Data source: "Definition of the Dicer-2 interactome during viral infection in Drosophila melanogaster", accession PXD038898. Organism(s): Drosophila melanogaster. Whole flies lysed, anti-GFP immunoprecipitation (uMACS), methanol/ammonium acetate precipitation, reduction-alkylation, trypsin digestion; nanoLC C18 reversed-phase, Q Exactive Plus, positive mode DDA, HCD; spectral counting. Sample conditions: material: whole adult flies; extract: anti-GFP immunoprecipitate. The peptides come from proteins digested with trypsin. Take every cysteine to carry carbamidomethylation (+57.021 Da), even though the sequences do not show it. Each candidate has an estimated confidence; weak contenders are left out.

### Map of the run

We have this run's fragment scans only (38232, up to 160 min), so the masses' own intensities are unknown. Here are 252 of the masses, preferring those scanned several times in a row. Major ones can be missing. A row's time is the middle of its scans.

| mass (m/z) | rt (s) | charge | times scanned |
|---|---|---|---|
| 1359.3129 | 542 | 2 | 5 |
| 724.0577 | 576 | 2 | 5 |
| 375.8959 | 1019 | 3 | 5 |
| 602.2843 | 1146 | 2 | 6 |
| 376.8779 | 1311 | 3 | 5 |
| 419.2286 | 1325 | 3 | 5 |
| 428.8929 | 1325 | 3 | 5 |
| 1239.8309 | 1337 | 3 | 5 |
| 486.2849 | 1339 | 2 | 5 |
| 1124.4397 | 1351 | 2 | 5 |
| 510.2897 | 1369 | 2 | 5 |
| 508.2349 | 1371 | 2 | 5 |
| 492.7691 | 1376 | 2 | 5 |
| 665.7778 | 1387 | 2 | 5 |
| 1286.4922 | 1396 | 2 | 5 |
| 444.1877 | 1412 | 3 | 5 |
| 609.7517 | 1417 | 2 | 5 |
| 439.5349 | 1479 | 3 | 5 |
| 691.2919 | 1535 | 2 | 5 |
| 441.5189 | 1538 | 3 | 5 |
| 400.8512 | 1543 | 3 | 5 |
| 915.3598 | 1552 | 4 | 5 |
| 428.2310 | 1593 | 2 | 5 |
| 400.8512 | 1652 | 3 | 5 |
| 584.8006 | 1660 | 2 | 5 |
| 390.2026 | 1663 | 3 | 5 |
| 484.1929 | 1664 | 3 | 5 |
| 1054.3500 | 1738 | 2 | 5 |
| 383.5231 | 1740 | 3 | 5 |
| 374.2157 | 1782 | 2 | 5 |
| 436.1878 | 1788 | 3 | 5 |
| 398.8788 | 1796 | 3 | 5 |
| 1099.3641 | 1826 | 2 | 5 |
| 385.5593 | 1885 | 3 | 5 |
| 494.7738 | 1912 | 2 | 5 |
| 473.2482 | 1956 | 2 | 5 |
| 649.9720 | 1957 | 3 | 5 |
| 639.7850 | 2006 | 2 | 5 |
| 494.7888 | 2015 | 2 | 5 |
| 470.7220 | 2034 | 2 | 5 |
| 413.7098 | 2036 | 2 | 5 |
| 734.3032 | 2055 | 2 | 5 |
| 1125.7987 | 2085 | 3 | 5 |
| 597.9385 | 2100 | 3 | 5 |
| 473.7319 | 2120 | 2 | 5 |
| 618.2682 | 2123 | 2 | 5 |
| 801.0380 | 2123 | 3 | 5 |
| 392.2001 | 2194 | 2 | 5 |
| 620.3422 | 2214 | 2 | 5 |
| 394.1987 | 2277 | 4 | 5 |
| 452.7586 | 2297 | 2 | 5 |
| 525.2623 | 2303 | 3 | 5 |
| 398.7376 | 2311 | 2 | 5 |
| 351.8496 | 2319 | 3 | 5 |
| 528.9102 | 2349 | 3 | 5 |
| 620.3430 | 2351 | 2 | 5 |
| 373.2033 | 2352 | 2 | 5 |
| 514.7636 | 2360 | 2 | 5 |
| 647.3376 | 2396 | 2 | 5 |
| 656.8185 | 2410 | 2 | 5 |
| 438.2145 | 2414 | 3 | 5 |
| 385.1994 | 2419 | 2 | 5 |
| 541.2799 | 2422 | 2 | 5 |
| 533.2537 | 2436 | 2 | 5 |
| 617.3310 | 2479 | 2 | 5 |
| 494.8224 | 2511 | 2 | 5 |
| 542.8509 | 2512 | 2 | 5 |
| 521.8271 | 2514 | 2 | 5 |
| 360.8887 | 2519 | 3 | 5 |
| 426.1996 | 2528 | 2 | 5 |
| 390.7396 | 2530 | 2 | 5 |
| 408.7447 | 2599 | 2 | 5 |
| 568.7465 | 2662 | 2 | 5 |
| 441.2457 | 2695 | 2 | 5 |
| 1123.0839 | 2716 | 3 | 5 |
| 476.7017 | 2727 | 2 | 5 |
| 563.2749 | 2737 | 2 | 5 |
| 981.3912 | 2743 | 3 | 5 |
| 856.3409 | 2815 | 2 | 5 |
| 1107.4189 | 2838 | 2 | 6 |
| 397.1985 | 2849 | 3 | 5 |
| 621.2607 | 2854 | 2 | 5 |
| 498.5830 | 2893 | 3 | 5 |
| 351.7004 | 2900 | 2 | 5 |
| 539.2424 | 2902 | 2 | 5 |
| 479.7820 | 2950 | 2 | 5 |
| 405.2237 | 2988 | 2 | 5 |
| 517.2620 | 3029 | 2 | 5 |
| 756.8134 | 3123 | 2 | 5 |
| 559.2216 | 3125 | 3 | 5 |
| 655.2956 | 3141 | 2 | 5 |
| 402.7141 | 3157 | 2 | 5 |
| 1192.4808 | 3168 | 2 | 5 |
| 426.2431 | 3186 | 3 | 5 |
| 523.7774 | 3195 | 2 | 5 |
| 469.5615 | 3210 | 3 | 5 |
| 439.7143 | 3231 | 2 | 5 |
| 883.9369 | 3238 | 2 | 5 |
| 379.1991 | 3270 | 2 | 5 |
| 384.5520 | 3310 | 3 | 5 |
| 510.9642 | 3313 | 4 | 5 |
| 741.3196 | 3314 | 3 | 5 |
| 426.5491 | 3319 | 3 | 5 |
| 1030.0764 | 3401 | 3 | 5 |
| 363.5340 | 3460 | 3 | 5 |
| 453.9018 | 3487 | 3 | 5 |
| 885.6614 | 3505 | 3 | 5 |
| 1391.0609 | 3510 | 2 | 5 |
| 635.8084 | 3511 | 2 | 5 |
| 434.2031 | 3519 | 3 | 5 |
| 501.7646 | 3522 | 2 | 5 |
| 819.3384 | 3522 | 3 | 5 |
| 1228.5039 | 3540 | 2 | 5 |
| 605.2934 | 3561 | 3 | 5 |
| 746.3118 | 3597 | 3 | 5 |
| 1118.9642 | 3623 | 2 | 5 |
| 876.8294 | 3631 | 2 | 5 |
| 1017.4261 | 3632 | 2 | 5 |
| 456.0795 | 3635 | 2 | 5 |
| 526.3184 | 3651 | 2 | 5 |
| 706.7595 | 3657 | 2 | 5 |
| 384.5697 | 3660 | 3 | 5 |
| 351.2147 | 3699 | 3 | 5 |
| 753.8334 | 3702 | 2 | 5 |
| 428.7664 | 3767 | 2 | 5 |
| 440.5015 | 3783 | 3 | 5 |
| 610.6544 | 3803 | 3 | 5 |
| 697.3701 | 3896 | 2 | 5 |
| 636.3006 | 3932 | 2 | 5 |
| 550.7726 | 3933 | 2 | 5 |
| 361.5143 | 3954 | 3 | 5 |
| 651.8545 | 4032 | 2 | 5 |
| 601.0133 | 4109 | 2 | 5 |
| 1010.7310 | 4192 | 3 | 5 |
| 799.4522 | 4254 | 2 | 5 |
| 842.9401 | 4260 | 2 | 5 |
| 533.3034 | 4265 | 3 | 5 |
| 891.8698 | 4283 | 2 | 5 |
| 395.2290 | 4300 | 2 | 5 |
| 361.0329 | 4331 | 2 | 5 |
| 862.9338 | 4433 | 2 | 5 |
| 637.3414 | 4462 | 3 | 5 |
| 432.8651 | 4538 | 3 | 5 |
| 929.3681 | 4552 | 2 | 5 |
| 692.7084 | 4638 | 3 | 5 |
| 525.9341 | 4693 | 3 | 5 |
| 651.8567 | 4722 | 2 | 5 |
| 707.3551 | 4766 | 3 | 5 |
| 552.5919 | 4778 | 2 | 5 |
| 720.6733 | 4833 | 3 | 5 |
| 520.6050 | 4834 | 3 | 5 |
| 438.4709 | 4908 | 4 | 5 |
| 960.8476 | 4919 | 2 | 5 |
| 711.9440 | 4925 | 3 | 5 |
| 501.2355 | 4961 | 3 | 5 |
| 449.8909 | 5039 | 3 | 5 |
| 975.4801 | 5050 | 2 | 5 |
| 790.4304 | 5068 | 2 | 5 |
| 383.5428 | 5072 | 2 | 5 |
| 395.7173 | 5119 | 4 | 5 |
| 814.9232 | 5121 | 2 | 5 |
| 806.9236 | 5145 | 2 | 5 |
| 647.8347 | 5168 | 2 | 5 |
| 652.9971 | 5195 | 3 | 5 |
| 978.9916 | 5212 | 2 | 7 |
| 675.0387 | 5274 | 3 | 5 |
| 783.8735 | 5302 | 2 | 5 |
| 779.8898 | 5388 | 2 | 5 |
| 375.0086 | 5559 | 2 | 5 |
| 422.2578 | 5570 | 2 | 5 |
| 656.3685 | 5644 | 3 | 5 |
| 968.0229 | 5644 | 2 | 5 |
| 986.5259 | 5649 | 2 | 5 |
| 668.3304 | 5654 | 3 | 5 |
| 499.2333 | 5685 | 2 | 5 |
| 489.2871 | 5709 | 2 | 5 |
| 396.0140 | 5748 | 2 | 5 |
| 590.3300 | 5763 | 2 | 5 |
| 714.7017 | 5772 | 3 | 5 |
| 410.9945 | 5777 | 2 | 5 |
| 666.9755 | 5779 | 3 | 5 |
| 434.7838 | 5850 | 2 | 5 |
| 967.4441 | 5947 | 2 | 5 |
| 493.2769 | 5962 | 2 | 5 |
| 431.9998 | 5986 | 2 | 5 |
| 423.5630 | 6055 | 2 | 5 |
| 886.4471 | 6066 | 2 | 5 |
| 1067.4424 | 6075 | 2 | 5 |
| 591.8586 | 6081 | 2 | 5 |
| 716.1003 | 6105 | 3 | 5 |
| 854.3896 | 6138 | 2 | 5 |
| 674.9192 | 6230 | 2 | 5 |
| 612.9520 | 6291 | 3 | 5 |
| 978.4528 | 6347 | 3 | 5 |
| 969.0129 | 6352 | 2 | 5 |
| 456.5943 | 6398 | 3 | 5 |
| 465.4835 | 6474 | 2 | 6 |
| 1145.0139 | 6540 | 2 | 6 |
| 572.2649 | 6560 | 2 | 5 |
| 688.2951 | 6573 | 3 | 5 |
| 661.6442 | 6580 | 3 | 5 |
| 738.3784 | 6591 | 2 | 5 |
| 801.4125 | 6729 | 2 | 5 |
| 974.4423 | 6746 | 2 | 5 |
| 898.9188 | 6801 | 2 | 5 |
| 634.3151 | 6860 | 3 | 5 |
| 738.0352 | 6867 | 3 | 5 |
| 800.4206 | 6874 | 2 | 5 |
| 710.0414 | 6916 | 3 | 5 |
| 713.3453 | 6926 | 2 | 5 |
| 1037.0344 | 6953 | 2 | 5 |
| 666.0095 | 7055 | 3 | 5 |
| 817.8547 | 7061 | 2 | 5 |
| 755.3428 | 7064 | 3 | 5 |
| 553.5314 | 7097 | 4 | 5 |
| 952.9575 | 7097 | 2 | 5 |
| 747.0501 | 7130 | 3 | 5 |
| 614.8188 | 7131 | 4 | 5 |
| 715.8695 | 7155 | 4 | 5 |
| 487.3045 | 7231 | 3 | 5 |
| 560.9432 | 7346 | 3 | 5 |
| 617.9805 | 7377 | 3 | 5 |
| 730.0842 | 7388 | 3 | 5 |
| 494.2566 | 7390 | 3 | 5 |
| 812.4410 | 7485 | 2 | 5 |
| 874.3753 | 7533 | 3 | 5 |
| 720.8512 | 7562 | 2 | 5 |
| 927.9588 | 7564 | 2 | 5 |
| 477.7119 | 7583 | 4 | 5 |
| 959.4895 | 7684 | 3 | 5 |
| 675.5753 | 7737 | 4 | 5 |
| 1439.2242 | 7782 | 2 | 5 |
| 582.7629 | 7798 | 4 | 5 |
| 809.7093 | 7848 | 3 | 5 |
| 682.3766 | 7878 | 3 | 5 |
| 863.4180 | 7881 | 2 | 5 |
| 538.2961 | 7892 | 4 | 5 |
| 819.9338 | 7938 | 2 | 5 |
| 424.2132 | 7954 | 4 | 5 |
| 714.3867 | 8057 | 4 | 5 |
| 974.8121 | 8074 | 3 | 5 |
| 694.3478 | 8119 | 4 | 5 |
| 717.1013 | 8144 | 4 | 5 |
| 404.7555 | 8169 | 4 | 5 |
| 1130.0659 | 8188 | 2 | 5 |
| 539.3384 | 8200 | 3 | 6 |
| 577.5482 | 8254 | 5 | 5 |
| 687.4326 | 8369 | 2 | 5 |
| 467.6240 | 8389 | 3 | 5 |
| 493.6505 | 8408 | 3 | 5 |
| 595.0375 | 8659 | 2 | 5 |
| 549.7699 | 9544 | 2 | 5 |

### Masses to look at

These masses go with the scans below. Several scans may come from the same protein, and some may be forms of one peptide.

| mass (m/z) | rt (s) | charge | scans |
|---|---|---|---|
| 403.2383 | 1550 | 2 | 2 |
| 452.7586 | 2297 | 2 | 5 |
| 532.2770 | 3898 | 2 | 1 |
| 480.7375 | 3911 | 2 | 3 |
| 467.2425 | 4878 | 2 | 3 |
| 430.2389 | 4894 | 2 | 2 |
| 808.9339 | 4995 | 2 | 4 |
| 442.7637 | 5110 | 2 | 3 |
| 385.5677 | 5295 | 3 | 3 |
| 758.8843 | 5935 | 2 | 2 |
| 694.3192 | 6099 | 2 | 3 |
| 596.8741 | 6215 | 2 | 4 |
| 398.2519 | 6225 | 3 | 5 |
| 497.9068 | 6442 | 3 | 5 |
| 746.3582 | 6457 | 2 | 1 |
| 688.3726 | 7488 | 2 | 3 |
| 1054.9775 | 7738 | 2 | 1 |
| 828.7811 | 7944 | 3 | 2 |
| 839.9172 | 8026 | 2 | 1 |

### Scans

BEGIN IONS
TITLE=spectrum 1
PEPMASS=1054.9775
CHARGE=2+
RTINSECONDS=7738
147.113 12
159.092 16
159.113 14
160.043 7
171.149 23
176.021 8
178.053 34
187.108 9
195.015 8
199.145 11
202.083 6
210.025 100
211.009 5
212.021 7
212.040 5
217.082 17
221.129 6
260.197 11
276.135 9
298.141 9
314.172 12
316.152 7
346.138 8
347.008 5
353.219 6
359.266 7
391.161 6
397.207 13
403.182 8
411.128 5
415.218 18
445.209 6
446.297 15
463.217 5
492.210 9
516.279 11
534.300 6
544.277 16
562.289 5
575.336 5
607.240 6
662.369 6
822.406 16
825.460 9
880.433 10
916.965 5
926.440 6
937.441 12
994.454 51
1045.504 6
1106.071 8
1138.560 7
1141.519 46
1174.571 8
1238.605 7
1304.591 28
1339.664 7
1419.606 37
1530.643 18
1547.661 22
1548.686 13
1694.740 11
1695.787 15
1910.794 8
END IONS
Top hit: VVDTFQDYFGDCSESVIK - confident
Ions assigned: 147.113 (y1); 159.113 (internal SV-CO); 171.149 (a2); 187.108 (internal SV); 199.145 (b2); 217.082 (internal DT); 260.197 (y2); 276.135 (internal FQ); 298.141 (internal VDT-H2O); 314.172 (b3); 316.152 (internal VDT); 359.266 (y3); 391.161 (internal FQD); 397.207 (b4-H2O); 403.182 (internal SESV); 415.218 (b4); 446.297 (y4); 463.217 (internal VDTF); 492.210 (internal DTFQ); 544.277 (b5-H2O); 562.289 (b5); 575.336 (y5); 662.369 (y6); 822.406 (y7); 937.441 (y8); 994.454 (y9); 1141.519 (y10); 1304.591 (y11); 1419.606 (y12); 1530.643 (y13-NH3); 1547.661 (y13); 1694.740 (y14); 1910.794 (y16)

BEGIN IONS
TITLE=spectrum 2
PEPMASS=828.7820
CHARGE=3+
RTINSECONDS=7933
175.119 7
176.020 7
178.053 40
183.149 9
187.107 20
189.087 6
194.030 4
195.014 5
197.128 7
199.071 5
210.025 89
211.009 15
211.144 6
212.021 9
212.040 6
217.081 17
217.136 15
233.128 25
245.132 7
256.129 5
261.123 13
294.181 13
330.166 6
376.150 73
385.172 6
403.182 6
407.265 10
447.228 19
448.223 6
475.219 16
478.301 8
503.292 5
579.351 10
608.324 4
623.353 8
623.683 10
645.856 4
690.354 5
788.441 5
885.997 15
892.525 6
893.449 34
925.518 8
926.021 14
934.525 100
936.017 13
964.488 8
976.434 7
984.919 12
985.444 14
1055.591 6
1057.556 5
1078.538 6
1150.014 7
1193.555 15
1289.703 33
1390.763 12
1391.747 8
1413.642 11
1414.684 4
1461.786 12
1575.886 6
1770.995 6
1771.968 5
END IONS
Top hit: AAPYDVPPVIATPHYYLITVQR - probable
Ions assigned: 175.119 (y1); 294.181 (internal VPP); 376.150 (internal PYD); 407.265 (internal PPVI); 475.219 (internal PYDV); 478.301 (internal PPVIA); 503.292 (y4); 579.351 (internal PPVIAT); 885.997 (y15++); 892.525 (y7); 925.518 (y16-H2O++); 926.021 (y16-NH3++); 934.525 (y16++); 1055.591 (y8); 1289.703 (y10); 1390.763 (y11); 1461.786 (y12); 1770.995 (y15)

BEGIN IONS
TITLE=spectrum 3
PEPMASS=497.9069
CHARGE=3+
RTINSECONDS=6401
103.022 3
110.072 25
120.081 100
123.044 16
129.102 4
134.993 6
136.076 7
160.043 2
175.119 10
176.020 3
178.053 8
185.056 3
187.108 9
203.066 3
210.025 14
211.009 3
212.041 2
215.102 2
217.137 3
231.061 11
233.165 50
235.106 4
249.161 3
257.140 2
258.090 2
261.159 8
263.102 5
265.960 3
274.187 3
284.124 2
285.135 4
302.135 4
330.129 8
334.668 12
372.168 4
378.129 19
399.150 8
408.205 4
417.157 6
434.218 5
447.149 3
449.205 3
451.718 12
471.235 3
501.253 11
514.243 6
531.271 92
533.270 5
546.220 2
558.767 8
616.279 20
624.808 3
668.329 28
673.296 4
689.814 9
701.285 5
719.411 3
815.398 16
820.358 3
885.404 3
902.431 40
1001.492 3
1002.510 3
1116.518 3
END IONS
Top hit: LFDDVSFHPCVR - confident
Ions assigned: 110.072 (immonium H); 120.081 (immonium F); 175.119 (y1); 187.108 (internal VS); 203.066 (internal DD-CO); 215.102 (internal DV); 231.061 (internal DD); 233.165 (a2); 235.106 (internal SF); 257.140 (internal FH-CO); 258.090 (internal PC); 261.159 (b2); 263.102 (internal FD); 274.187 (y2); 284.124 (internal DVS-H2O); 285.135 (internal FH); 302.135 (internal DVS); 330.129 (internal DDV); 334.668 (y5++); 372.168 (internal SFH); 378.129 (internal FDD); 408.205 (y6++); 434.218 (y3); 449.205 (internal DVSF); 451.718 (y7++); 471.235 (internal VSFH); 501.253 (y8++); 514.243 (y4-NH3); 531.271 (y4); 558.767 (y9++); 616.279 (y10++); 668.329 (y5); 689.814 (y11++); 815.398 (y6); 885.404 (y7-NH3); 902.431 (y7); 1001.492 (y8); 1116.518 (y9)

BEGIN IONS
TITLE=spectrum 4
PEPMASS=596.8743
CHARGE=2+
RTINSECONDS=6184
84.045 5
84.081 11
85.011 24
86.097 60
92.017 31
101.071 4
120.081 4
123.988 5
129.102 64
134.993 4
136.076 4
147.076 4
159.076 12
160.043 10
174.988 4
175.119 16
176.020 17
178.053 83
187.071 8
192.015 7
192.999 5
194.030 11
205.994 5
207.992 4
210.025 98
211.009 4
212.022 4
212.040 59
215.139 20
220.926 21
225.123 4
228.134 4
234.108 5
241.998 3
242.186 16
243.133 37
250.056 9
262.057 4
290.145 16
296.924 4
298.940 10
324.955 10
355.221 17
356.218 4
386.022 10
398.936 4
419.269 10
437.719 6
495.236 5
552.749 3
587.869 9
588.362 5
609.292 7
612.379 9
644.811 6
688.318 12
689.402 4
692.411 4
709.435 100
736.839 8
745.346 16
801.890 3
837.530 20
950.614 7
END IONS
Top hit: ELIKPPNILR - confident
Ions assigned: 84.045 (immonium E-H2O); 84.081 (immonium K-NH3); 86.097 (immonium L/I); 175.119 (y1); 215.139 (a2); 225.123 (b2-H2O); 243.133 (b2); 355.221 (y6++); 356.218 (b3); 419.269 (y7++); 587.869 (prec-H2O++); 588.362 (prec-NH3++); 612.379 (y5); 692.411 (y6-NH3); 709.435 (y6); 837.530 (y7); 950.614 (y8)

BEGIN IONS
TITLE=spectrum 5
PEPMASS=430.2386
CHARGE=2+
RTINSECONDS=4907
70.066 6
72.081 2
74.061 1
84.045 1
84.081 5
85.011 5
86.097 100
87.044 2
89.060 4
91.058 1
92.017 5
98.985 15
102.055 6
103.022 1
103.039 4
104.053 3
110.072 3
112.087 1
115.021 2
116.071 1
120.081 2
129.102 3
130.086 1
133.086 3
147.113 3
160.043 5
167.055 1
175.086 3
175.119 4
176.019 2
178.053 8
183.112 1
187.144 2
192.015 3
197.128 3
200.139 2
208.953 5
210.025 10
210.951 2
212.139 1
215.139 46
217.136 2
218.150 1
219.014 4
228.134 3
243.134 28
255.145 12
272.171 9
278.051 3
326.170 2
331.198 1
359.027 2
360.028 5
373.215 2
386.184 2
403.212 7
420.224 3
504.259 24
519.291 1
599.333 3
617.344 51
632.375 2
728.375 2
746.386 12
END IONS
Top hit: LELTMPR - confident
Ions assigned: 70.066 (immonium P); 74.061 (immonium T); 84.045 (immonium E-H2O); 86.097 (immonium L/I); 102.055 (immonium E); 104.053 (immonium M); 112.087 (immonium R-NH3); 175.119 (y1); 215.139 (a2); 243.134 (b2); 255.145 (y2-NH3); 272.171 (y2); 386.184 (y3-NH3); 403.212 (y3); 504.259 (y4); 599.333 (y5-H2O); 617.344 (y5); 728.375 (y6-H2O); 746.386 (y6)

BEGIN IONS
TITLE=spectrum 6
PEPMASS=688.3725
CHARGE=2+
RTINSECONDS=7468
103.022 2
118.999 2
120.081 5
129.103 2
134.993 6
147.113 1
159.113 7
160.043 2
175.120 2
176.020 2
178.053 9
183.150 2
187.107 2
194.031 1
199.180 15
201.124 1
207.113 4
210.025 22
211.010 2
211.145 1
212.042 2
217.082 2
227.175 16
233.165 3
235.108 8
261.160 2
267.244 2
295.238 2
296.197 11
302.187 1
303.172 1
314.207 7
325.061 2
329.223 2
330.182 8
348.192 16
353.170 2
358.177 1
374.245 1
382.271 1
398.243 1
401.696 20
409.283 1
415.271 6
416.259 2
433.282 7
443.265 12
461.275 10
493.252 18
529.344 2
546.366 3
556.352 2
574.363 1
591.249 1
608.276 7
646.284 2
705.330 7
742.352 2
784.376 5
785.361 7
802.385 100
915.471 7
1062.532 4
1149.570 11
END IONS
Top hit: LLSFIPPDGNFR - confident
Ions assigned: 120.081 (immonium F); 175.120 (y1); 183.150 (internal IP-CO); 199.180 (a2); 201.124 (internal LS); 207.113 (internal SF-CO); 211.145 (internal IP); 227.175 (b2); 233.165 (internal FI-CO); 235.108 (internal SF); 261.160 (internal FI); 296.197 (b3-H2O); 314.207 (b3); 330.182 (internal LSF-H2O); 348.192 (internal LSF); 353.170 (y6++); 401.696 (y7++); 433.282 (a4); 443.265 (b4-H2O); 461.275 (b4); 493.252 (y4); 546.366 (a5); 556.352 (b5-H2O); 574.363 (b5); 591.249 (y5-NH3); 608.276 (y5); 705.330 (y6); 784.376 (y7-H2O); 785.361 (y7-NH3); 802.385 (y7); 915.471 (y8); 1062.532 (y9); 1149.570 (y10)

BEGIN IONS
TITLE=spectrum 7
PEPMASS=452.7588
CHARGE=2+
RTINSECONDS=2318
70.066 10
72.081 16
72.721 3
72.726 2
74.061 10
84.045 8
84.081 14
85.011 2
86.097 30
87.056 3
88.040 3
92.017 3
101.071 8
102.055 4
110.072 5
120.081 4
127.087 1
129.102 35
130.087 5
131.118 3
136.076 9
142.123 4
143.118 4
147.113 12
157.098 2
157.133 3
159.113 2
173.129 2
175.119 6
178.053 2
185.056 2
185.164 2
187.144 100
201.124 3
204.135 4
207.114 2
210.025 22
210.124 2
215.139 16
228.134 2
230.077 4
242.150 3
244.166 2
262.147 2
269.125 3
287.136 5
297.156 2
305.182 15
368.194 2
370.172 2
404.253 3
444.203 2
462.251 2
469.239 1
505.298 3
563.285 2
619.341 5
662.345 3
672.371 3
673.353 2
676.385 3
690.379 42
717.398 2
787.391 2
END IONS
Top hit: TIANTVTGK - confident
Ions assigned: 72.081 (immonium V); 74.061 (a1); 84.081 (immonium K-NH3); 86.097 (immonium L/I); 87.056 (immonium N); 129.102 (y1-H2O); 130.087 (y1-NH3); 147.113 (y1); 173.129 (internal TV-CO); 187.144 (a2); 201.124 (internal TV); 204.135 (y2); 215.139 (b2); 269.125 (internal ANT-H2O); 287.136 (internal ANT); 305.182 (y3); 404.253 (y4); 505.298 (y5); 619.341 (y6); 672.371 (y7-H2O); 673.353 (y7-NH3); 690.379 (y7)

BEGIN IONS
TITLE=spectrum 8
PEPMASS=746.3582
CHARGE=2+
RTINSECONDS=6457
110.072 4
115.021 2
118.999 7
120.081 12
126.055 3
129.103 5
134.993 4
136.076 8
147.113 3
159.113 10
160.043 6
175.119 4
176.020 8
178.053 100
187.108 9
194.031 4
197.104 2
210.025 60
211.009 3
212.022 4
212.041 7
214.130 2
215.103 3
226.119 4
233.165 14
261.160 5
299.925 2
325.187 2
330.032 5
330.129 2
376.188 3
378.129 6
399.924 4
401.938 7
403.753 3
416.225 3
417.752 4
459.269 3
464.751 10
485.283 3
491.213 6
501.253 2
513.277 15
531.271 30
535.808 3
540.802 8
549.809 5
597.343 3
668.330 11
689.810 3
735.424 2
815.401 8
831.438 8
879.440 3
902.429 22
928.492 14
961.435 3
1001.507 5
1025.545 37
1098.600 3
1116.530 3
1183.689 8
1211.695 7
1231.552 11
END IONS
The same neutral mass as scan 3, in a different charge state. Shared peaks include scan 3's y4, y5, y6, y7, y8, y8++, y9 and y11++.
Top hit: LFDDVSFHPCVR - confident
Ions assigned: 110.072 (immonium H); 120.081 (immonium F); 175.119 (y1); 233.165 (a2); 261.160 (b2); 330.129 (internal DDV); 376.188 (b3); 378.129 (internal FDD); 491.213 (b4); 501.253 (y8++); 531.271 (y4); 668.330 (y5); 689.810 (y11++); 815.401 (y6); 902.429 (y7); 961.435 (b8); 1001.507 (y8); 1116.530 (y9); 1231.552 (y10)
Looks chimeric with: GRPKAPQVYTIPPPKEQMAK [z=3] - 147.113 (y1); 214.130 (b2); 735.424 (b7); 831.438 (y7); 928.492 (y8); 1025.545 (y9); 1098.600 (b10); 1211.695 (b11)

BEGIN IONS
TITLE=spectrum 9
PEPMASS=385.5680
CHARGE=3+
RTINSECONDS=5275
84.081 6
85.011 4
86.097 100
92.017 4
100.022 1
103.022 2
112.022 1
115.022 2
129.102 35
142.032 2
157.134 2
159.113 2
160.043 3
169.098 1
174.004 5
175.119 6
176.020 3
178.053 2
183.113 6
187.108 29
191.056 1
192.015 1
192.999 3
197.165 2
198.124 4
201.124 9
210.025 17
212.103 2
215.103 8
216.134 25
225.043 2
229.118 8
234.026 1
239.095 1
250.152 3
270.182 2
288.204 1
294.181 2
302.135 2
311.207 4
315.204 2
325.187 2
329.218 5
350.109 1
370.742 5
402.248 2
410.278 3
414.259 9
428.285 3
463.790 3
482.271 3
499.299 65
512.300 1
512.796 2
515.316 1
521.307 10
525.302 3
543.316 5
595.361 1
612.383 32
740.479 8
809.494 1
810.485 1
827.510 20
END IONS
Top hit: IDVSKLPNIR - confident
Ions assigned: 84.081 (immonium K-NH3); 86.097 (immonium L/I); 159.113 (internal VS-CO); 169.098 (internal VS-H2O); 175.119 (y1); 187.108 (internal VS); 198.124 (internal SK-H2O); 201.124 (a2); 212.103 (internal PN); 215.103 (internal DV); 216.134 (internal SK); 229.118 (b2); 250.152 (y4++); 288.204 (y2); 302.135 (internal DVS); 311.207 (internal SKL-H2O); 315.204 (internal VSK); 325.187 (internal LPN); 329.218 (internal SKL); 370.742 (y6++); 402.248 (y3); 414.259 (y7++); 428.285 (internal VSKL); 463.790 (y8++); 482.271 (y4-NH3); 499.299 (y4); 512.300 (y9-H2O++); 512.796 (y9-NH3++); 515.316 (a5); 521.307 (y9++); 525.302 (b5-H2O); 543.316 (b5); 595.361 (y5-NH3); 612.383 (y5); 740.479 (y6); 809.494 (y7-H2O); 810.485 (y7-NH3); 827.510 (y7)

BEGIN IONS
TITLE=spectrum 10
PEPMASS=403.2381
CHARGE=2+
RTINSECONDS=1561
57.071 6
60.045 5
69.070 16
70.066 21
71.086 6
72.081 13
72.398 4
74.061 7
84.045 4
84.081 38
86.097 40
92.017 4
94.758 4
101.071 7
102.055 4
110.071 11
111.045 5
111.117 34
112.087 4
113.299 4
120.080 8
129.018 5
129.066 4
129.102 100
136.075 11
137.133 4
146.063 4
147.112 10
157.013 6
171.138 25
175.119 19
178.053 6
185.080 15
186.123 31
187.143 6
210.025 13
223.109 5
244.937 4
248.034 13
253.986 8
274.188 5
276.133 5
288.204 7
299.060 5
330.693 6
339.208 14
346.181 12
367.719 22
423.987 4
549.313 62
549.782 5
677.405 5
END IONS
Top hit: AGKFQVR - probable
Ions assigned: 72.081 (immonium V); 84.045 (immonium Q-NH3); 84.081 (immonium K-NH3); 101.071 (a2); 112.087 (immonium R-NH3); 120.080 (immonium F); 129.066 (b2); 175.119 (y1); 274.188 (y2); 330.693 (y5-NH3++); 339.208 (y5++); 367.719 (y6++); 549.313 (y4); 677.405 (y5)

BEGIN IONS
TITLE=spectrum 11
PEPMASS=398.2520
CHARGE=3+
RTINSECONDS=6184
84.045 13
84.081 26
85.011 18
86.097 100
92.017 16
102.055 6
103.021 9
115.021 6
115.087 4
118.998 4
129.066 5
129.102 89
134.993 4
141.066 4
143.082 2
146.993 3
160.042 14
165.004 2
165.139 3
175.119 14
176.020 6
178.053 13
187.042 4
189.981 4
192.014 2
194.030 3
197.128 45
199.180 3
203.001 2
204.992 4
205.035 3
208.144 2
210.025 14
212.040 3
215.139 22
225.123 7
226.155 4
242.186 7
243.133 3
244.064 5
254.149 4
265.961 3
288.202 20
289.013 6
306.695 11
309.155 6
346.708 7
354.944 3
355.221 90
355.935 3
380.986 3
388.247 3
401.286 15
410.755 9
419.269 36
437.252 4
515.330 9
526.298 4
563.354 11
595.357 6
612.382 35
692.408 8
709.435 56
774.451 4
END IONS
The same neutral mass as scan 4, in a different charge state and at about the same time. Shared peaks include that scan's b2, y1, y5, y6, y6++ and y7++.
Top hit: ELIKPPNILR - confident
Ions assigned: 84.045 (immonium E-H2O); 84.081 (immonium K-NH3); 86.097 (immonium L/I); 102.055 (a1); 175.119 (y1); 215.139 (a2); 225.123 (b2-H2O); 226.155 (internal KP); 242.186 (internal IK); 243.133 (b2); 288.202 (y2); 306.695 (y5++); 309.155 (internal PPN); 346.708 (y6-NH3++); 355.221 (y6++); 401.286 (y3); 410.755 (y7-NH3++); 419.269 (y7++); 437.252 (internal KPPN); 515.330 (y4); 563.354 (b5-H2O); 595.357 (y5-NH3); 612.382 (y5); 692.408 (y6-NH3); 709.435 (y6); 774.451 (b7-H2O)

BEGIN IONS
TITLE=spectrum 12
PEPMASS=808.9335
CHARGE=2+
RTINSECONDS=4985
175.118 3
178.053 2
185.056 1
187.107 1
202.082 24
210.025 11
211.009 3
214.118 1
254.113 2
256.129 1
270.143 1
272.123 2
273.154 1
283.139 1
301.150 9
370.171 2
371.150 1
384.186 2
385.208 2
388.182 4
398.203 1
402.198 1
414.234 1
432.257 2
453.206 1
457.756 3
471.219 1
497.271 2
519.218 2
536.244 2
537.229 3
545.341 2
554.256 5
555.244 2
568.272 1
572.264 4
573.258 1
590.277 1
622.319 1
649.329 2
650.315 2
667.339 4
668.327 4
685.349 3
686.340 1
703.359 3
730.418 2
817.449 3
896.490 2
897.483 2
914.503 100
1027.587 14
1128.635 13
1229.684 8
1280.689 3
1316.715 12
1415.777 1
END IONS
Top hit: SNVSTTLPSGQLSAVR - confident
Ions assigned: 175.118 (y1); 185.056 (b2-NH3); 187.107 (internal VS); 202.082 (b2); 214.118 (internal NV); 273.154 (a3); 283.139 (b3-H2O); 301.150 (b3); 370.171 (b4-H2O); 388.182 (b4); 402.198 (internal NVST); 432.257 (y4); 457.756 (y9++); 471.219 (b5-H2O); 545.341 (y5); 572.264 (b6-H2O); 590.277 (b6); 685.349 (b7-H2O); 686.340 (b7-NH3); 703.359 (b7); 730.418 (y7); 817.449 (y8); 896.490 (y9-H2O); 897.483 (y9-NH3); 914.503 (y9); 1027.587 (y10); 1128.635 (y11); 1229.684 (y12); 1316.715 (y13); 1415.777 (y14)

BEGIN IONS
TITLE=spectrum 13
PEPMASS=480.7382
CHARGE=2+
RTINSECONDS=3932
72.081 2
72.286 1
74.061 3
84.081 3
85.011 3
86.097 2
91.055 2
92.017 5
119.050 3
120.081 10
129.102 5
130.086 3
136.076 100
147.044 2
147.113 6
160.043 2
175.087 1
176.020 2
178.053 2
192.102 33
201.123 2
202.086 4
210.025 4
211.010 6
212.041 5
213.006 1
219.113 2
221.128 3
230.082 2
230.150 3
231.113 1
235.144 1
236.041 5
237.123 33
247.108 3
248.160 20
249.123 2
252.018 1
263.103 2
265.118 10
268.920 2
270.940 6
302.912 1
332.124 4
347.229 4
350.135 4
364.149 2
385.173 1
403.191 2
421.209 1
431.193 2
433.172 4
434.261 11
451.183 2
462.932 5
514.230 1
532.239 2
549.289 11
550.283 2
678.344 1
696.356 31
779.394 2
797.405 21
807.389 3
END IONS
Top hit: YTFDSVTK - confident
Ions assigned: 72.081 (immonium V); 74.061 (immonium T); 84.081 (immonium K-NH3); 120.081 (immonium F); 129.102 (y1-H2O); 130.086 (y1-NH3); 136.076 (immonium Y); 147.113 (y1); 201.123 (internal VT); 221.128 (internal TF-CO); 230.150 (y2-H2O); 231.113 (internal TF-H2O); 237.123 (a2); 247.108 (b2-H2O); 248.160 (y2); 249.123 (internal TF); 263.103 (internal FD); 265.118 (b2); 332.124 (internal FDS-H2O); 347.229 (y3); 350.135 (internal FDS); 364.149 (internal TFD); 434.261 (y4); 451.183 (internal TFDS); 549.289 (y5); 678.344 (y6-H2O); 696.356 (y6); 779.394 (y7-H2O); 797.405 (y7)

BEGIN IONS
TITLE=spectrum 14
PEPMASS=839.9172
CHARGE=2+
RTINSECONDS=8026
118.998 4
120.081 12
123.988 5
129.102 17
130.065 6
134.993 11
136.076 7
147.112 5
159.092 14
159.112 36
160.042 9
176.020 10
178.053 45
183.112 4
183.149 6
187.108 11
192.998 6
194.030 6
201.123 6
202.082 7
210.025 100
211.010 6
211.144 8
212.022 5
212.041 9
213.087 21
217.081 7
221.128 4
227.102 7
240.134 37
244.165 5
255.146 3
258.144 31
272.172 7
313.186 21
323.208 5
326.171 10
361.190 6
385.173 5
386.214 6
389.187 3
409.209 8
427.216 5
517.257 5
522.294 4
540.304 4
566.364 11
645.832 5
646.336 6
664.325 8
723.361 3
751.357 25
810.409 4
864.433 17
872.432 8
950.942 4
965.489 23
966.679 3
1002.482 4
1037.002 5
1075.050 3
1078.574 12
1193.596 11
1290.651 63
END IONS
Top hit: LSGMPDLTLSFMNPR - confident
Ions assigned: 120.081 (immonium F); 183.112 (b2-H2O); 201.123 (b2); 240.134 (b3-H2O); 255.146 (y2-NH3); 258.144 (b3); 272.172 (y2); 326.171 (internal PDL); 361.190 (a4); 386.214 (y3); 389.187 (b4); 427.216 (internal PDLT); 517.257 (y4); 540.304 (internal PDLTL); 645.832 (y11++); 646.336 (y11++ isotope); 664.325 (y5); 751.357 (y6); 864.433 (y7); 965.489 (y8); 1078.574 (y9); 1193.596 (y10); 1290.651 (y11)

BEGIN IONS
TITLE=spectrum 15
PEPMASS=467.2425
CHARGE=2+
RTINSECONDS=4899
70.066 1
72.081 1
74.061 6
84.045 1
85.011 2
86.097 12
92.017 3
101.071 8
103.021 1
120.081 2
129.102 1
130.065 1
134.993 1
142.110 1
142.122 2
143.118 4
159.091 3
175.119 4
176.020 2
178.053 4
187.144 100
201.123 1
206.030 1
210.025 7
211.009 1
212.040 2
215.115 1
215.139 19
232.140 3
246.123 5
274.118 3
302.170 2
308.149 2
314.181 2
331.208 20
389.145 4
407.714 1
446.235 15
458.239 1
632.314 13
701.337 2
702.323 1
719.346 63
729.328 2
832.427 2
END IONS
Top hit: TLSWDVGR - confident
Ions assigned: 72.081 (immonium V); 74.061 (a1); 86.097 (immonium L/I); 159.091 (immonium W); 175.119 (y1); 187.144 (a2); 201.123 (internal LS); 215.115 (y2-NH3); 215.139 (b2); 232.140 (y2); 246.123 (internal SW-CO); 274.118 (internal SW); 302.170 (b3); 308.149 (y5-NH3++); 314.181 (y3-NH3); 331.208 (y3); 389.145 (internal SWD); 407.714 (y7-H2O++); 446.235 (y4); 458.239 (prec-H2O++); 632.314 (y5); 701.337 (y6-H2O); 702.323 (y6-NH3); 719.346 (y6); 832.427 (y7)

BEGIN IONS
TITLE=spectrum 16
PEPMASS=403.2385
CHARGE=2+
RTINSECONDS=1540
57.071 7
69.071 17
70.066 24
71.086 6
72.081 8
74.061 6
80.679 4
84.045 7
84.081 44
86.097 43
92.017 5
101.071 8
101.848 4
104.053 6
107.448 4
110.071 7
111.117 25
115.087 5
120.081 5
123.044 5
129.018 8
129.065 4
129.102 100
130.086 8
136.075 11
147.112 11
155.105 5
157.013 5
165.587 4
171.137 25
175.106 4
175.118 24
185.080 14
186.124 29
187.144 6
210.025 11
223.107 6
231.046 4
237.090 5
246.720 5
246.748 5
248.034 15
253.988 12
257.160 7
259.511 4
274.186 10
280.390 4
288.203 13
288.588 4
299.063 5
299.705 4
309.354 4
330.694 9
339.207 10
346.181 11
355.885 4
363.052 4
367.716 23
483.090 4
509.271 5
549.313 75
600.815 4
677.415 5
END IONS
The same precursor as scan 10 and at about the same time. Recurring here: that scan's b2, y1, y2, y4, y5++ and y6++.
Top hit: AGKFQVR - probable
Ions assigned: 72.081 (immonium V); 84.045 (immonium Q-NH3); 84.081 (immonium K-NH3); 101.071 (a2); 120.081 (immonium F); 129.065 (b2); 175.118 (y1); 257.160 (b3); 274.186 (y2); 330.694 (y5-NH3++); 339.207 (y5++); 367.716 (y6++); 549.313 (y4)

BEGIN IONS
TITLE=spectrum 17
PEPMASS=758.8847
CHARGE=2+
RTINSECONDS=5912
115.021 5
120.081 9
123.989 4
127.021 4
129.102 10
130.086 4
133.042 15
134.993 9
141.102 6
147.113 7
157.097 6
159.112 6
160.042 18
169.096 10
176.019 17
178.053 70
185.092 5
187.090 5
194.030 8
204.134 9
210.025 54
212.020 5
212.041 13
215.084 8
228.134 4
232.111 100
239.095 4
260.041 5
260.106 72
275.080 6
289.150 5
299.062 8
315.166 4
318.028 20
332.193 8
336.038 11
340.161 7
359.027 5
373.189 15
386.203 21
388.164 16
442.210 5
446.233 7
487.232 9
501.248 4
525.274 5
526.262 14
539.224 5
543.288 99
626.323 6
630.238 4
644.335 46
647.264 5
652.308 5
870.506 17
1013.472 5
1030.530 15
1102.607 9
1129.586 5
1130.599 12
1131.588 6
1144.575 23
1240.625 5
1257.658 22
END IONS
Top hit: CVLNCLLTPNQGK - confident
Ions assigned: 129.102 (y1-H2O); 130.086 (y1-NH3); 133.042 (a1); 147.113 (y1); 204.134 (y2); 228.134 (internal LN); 232.111 (a2); 260.106 (b2); 275.080 (internal NC); 315.166 (y3-NH3); 332.193 (y3); 340.161 (internal PNQ); 373.189 (b3); 388.164 (internal LNC); 446.233 (y4); 487.232 (b4); 501.248 (internal LNCL); 526.262 (y5-NH3); 543.288 (y5); 626.323 (y6-H2O); 630.238 (b5-NH3); 644.335 (y6); 647.264 (b5); 870.506 (y8); 1030.530 (y9); 1144.575 (y10); 1240.625 (y11-NH3); 1257.658 (y11)

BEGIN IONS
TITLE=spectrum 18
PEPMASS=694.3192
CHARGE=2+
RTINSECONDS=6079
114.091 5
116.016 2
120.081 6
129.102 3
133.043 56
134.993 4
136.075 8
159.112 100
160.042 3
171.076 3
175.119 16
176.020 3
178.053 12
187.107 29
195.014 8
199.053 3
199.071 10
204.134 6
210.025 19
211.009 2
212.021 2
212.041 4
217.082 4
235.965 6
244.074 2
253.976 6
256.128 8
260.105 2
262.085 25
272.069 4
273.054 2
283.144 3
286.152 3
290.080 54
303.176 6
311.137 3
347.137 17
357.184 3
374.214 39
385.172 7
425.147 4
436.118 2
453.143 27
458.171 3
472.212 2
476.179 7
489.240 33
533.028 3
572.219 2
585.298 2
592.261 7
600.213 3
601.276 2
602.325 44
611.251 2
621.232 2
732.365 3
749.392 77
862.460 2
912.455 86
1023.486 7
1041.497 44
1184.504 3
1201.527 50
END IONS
Top hit: SVCEYFLDAQR - confident
Ions assigned: 120.081 (immonium F); 133.043 (immonium C(cam)); 136.075 (immonium Y); 159.112 (a2); 175.119 (y1); 187.107 (b2); 260.105 (internal VC); 262.085 (internal CE-CO); 272.069 (internal CE-H2O); 283.144 (internal YF-CO); 286.152 (y2-NH3); 290.080 (internal CE); 303.176 (y2); 311.137 (internal YF); 347.137 (b3); 357.184 (y3-NH3); 374.214 (y3); 453.143 (internal CEY); 458.171 (b4-H2O); 472.212 (y4-NH3); 476.179 (b4); 489.240 (y4); 585.298 (y5-NH3); 592.261 (y9-H2O++); 600.213 (internal CEYF); 602.325 (y5); 621.232 (b5-H2O); 732.365 (y6-NH3); 749.392 (y6); 912.455 (y7); 1023.486 (y8-H2O); 1041.497 (y8); 1184.504 (y9-NH3); 1201.527 (y9)

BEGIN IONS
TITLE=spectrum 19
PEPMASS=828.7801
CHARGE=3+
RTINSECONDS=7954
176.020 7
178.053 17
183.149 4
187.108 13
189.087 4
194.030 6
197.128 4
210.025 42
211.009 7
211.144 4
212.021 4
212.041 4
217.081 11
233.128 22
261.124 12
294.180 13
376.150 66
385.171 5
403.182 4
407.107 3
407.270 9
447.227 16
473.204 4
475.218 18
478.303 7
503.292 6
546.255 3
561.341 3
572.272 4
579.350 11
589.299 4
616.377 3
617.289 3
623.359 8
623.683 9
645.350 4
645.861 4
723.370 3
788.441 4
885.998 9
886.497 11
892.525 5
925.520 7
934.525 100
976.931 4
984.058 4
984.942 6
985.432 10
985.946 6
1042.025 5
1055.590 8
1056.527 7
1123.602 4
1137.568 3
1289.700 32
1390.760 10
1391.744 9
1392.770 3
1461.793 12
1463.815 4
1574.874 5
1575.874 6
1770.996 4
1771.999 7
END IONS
Same precursor as scan 2 and at about the same time. Shared peaks include scan 2's y7, y8, y10, y11, y12, y15, y15++ and y16++.
Top hit: AAPYDVPPVIATPHYYLITVQR - confident
Ions assigned: 294.180 (internal VPP); 376.150 (internal PYD); 475.218 (internal PYDV); 478.303 (internal PPVIA); 503.292 (y4); 572.272 (internal PYDVP); 579.350 (internal PPVIAT); 589.299 (a6); 616.377 (y5); 617.289 (b6); 645.350 (y10++); 885.998 (y15++); 886.497 (y15++ isotope); 892.525 (y7); 925.520 (y16-H2O++); 934.525 (y16++); 984.058 (y17++); 1055.590 (y8); 1289.700 (y10); 1390.760 (y11); 1461.793 (y12); 1574.874 (y13); 1575.874 (y13 isotope); 1770.996 (y15); 1771.999 (y15 isotope)

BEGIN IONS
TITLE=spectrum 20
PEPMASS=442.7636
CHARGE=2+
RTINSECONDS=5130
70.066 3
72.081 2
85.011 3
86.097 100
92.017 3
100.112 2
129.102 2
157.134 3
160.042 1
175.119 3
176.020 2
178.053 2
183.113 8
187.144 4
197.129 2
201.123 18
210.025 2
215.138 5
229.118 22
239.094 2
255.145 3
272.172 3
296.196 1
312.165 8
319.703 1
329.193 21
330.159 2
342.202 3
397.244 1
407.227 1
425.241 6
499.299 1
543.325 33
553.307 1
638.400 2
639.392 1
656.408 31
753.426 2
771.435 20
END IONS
Top hit: LDLTIGPR - confident
Ions assigned: 70.066 (immonium P); 86.097 (immonium L/I); 175.119 (y1); 187.144 (internal LT-CO); 197.129 (internal LT-H2O); 201.123 (a2); 215.138 (internal LT); 229.118 (b2); 255.145 (y2-NH3); 272.172 (y2); 312.165 (y3-NH3); 319.703 (y6-H2O++); 329.193 (y3); 342.202 (b3); 425.241 (b4-H2O); 543.325 (y5); 638.400 (y6-H2O); 656.408 (y6); 753.426 (y7-H2O); 771.435 (y7)

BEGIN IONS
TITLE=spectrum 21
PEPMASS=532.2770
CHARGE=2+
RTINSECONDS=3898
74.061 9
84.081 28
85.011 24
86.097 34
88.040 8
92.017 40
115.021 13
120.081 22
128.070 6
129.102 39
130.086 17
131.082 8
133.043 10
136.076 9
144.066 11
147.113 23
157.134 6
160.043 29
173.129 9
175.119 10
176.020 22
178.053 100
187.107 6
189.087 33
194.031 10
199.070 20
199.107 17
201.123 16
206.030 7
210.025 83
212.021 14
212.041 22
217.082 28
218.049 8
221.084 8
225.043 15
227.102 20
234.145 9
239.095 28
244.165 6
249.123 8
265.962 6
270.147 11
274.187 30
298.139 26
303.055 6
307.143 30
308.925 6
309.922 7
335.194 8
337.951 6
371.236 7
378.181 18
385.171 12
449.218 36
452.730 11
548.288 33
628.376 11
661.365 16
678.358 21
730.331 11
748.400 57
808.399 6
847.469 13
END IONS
Top hit: DTVSLVAACK - confident
Ions assigned: 74.061 (immonium T); 84.081 (immonium K-NH3); 86.097 (immonium L/I); 88.040 (a1); 129.102 (y1-H2O); 130.086 (y1-NH3); 133.043 (immonium C(cam)); 147.113 (y1); 189.087 (a2); 199.070 (b2-H2O); 217.082 (b2); 298.139 (b3-H2O); 307.143 (y2); 378.181 (y3); 385.171 (b4-H2O); 449.218 (y4); 548.288 (y5); 661.365 (y6); 748.400 (y7); 847.469 (y8)

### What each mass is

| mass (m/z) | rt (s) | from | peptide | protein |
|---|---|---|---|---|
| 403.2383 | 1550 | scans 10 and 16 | AGKFQVR | Carmine, isoform A (O76928) |
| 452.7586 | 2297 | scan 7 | TIANTVTGK | Carmine, isoform A (O76928) |
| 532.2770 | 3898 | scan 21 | DTVSLVAACK | Carmine, isoform A (O76928) |
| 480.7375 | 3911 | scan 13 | YTFDSVTK | Carmine, isoform A (O76928) |
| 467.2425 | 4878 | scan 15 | TLSWDVGR | Carmine, isoform A (O76928) |
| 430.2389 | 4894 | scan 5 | LELTMPR | Carmine, isoform A (O76928) |
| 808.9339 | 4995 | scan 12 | SNVSTTLPSGQLSAVR | Carmine, isoform A (O76928) |
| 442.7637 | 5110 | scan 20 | LDLTIGPR | Carmine, isoform A (O76928) |
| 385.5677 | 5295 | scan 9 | IDVSKLPNIR | Carmine, isoform A (O76928) |
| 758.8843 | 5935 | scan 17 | CVLNCLLTPNQGK | Carmine, isoform A (O76928) |
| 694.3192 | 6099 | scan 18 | SVCEYFLDAQR | Carmine, isoform A (O76928) |
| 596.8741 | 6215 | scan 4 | ELIKPPNILR | Carmine, isoform A (O76928) |
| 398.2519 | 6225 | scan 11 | ELIKPPNILR | Carmine, isoform A (O76928) |
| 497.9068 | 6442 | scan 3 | LFDDVSFHPCVR | Carmine, isoform A (O76928) |
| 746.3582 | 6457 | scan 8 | LFDDVSFHPCVR | Carmine, isoform A (O76928) |
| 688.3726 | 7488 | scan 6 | LLSFIPPDGNFR | Carmine, isoform A (O76928) |
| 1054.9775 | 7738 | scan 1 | VVDTFQDYFGDCSESVIK | Carmine, isoform A (O76928) |
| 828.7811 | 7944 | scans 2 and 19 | AAPYDVPPVIATPHYYLITVQR | Carmine, isoform A (O76928) |
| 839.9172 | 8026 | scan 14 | LSGMPDLTLSFMNPR | Carmine, isoform A (O76928) |

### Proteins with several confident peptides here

- Scans 1, 2, 3, 4, 5, 6, 7, 8, 9, 10, 11, 12, 13, 14, 15, 16, 17, 18, 19, 20 and 21: 17 peptides of Carmine, isoform A (cm, O76928). These scans cover residues 27-69, 84-101, 130-164, 210-236, 245-256, 288-295, 307-352 and 408-414 of its 415 residues.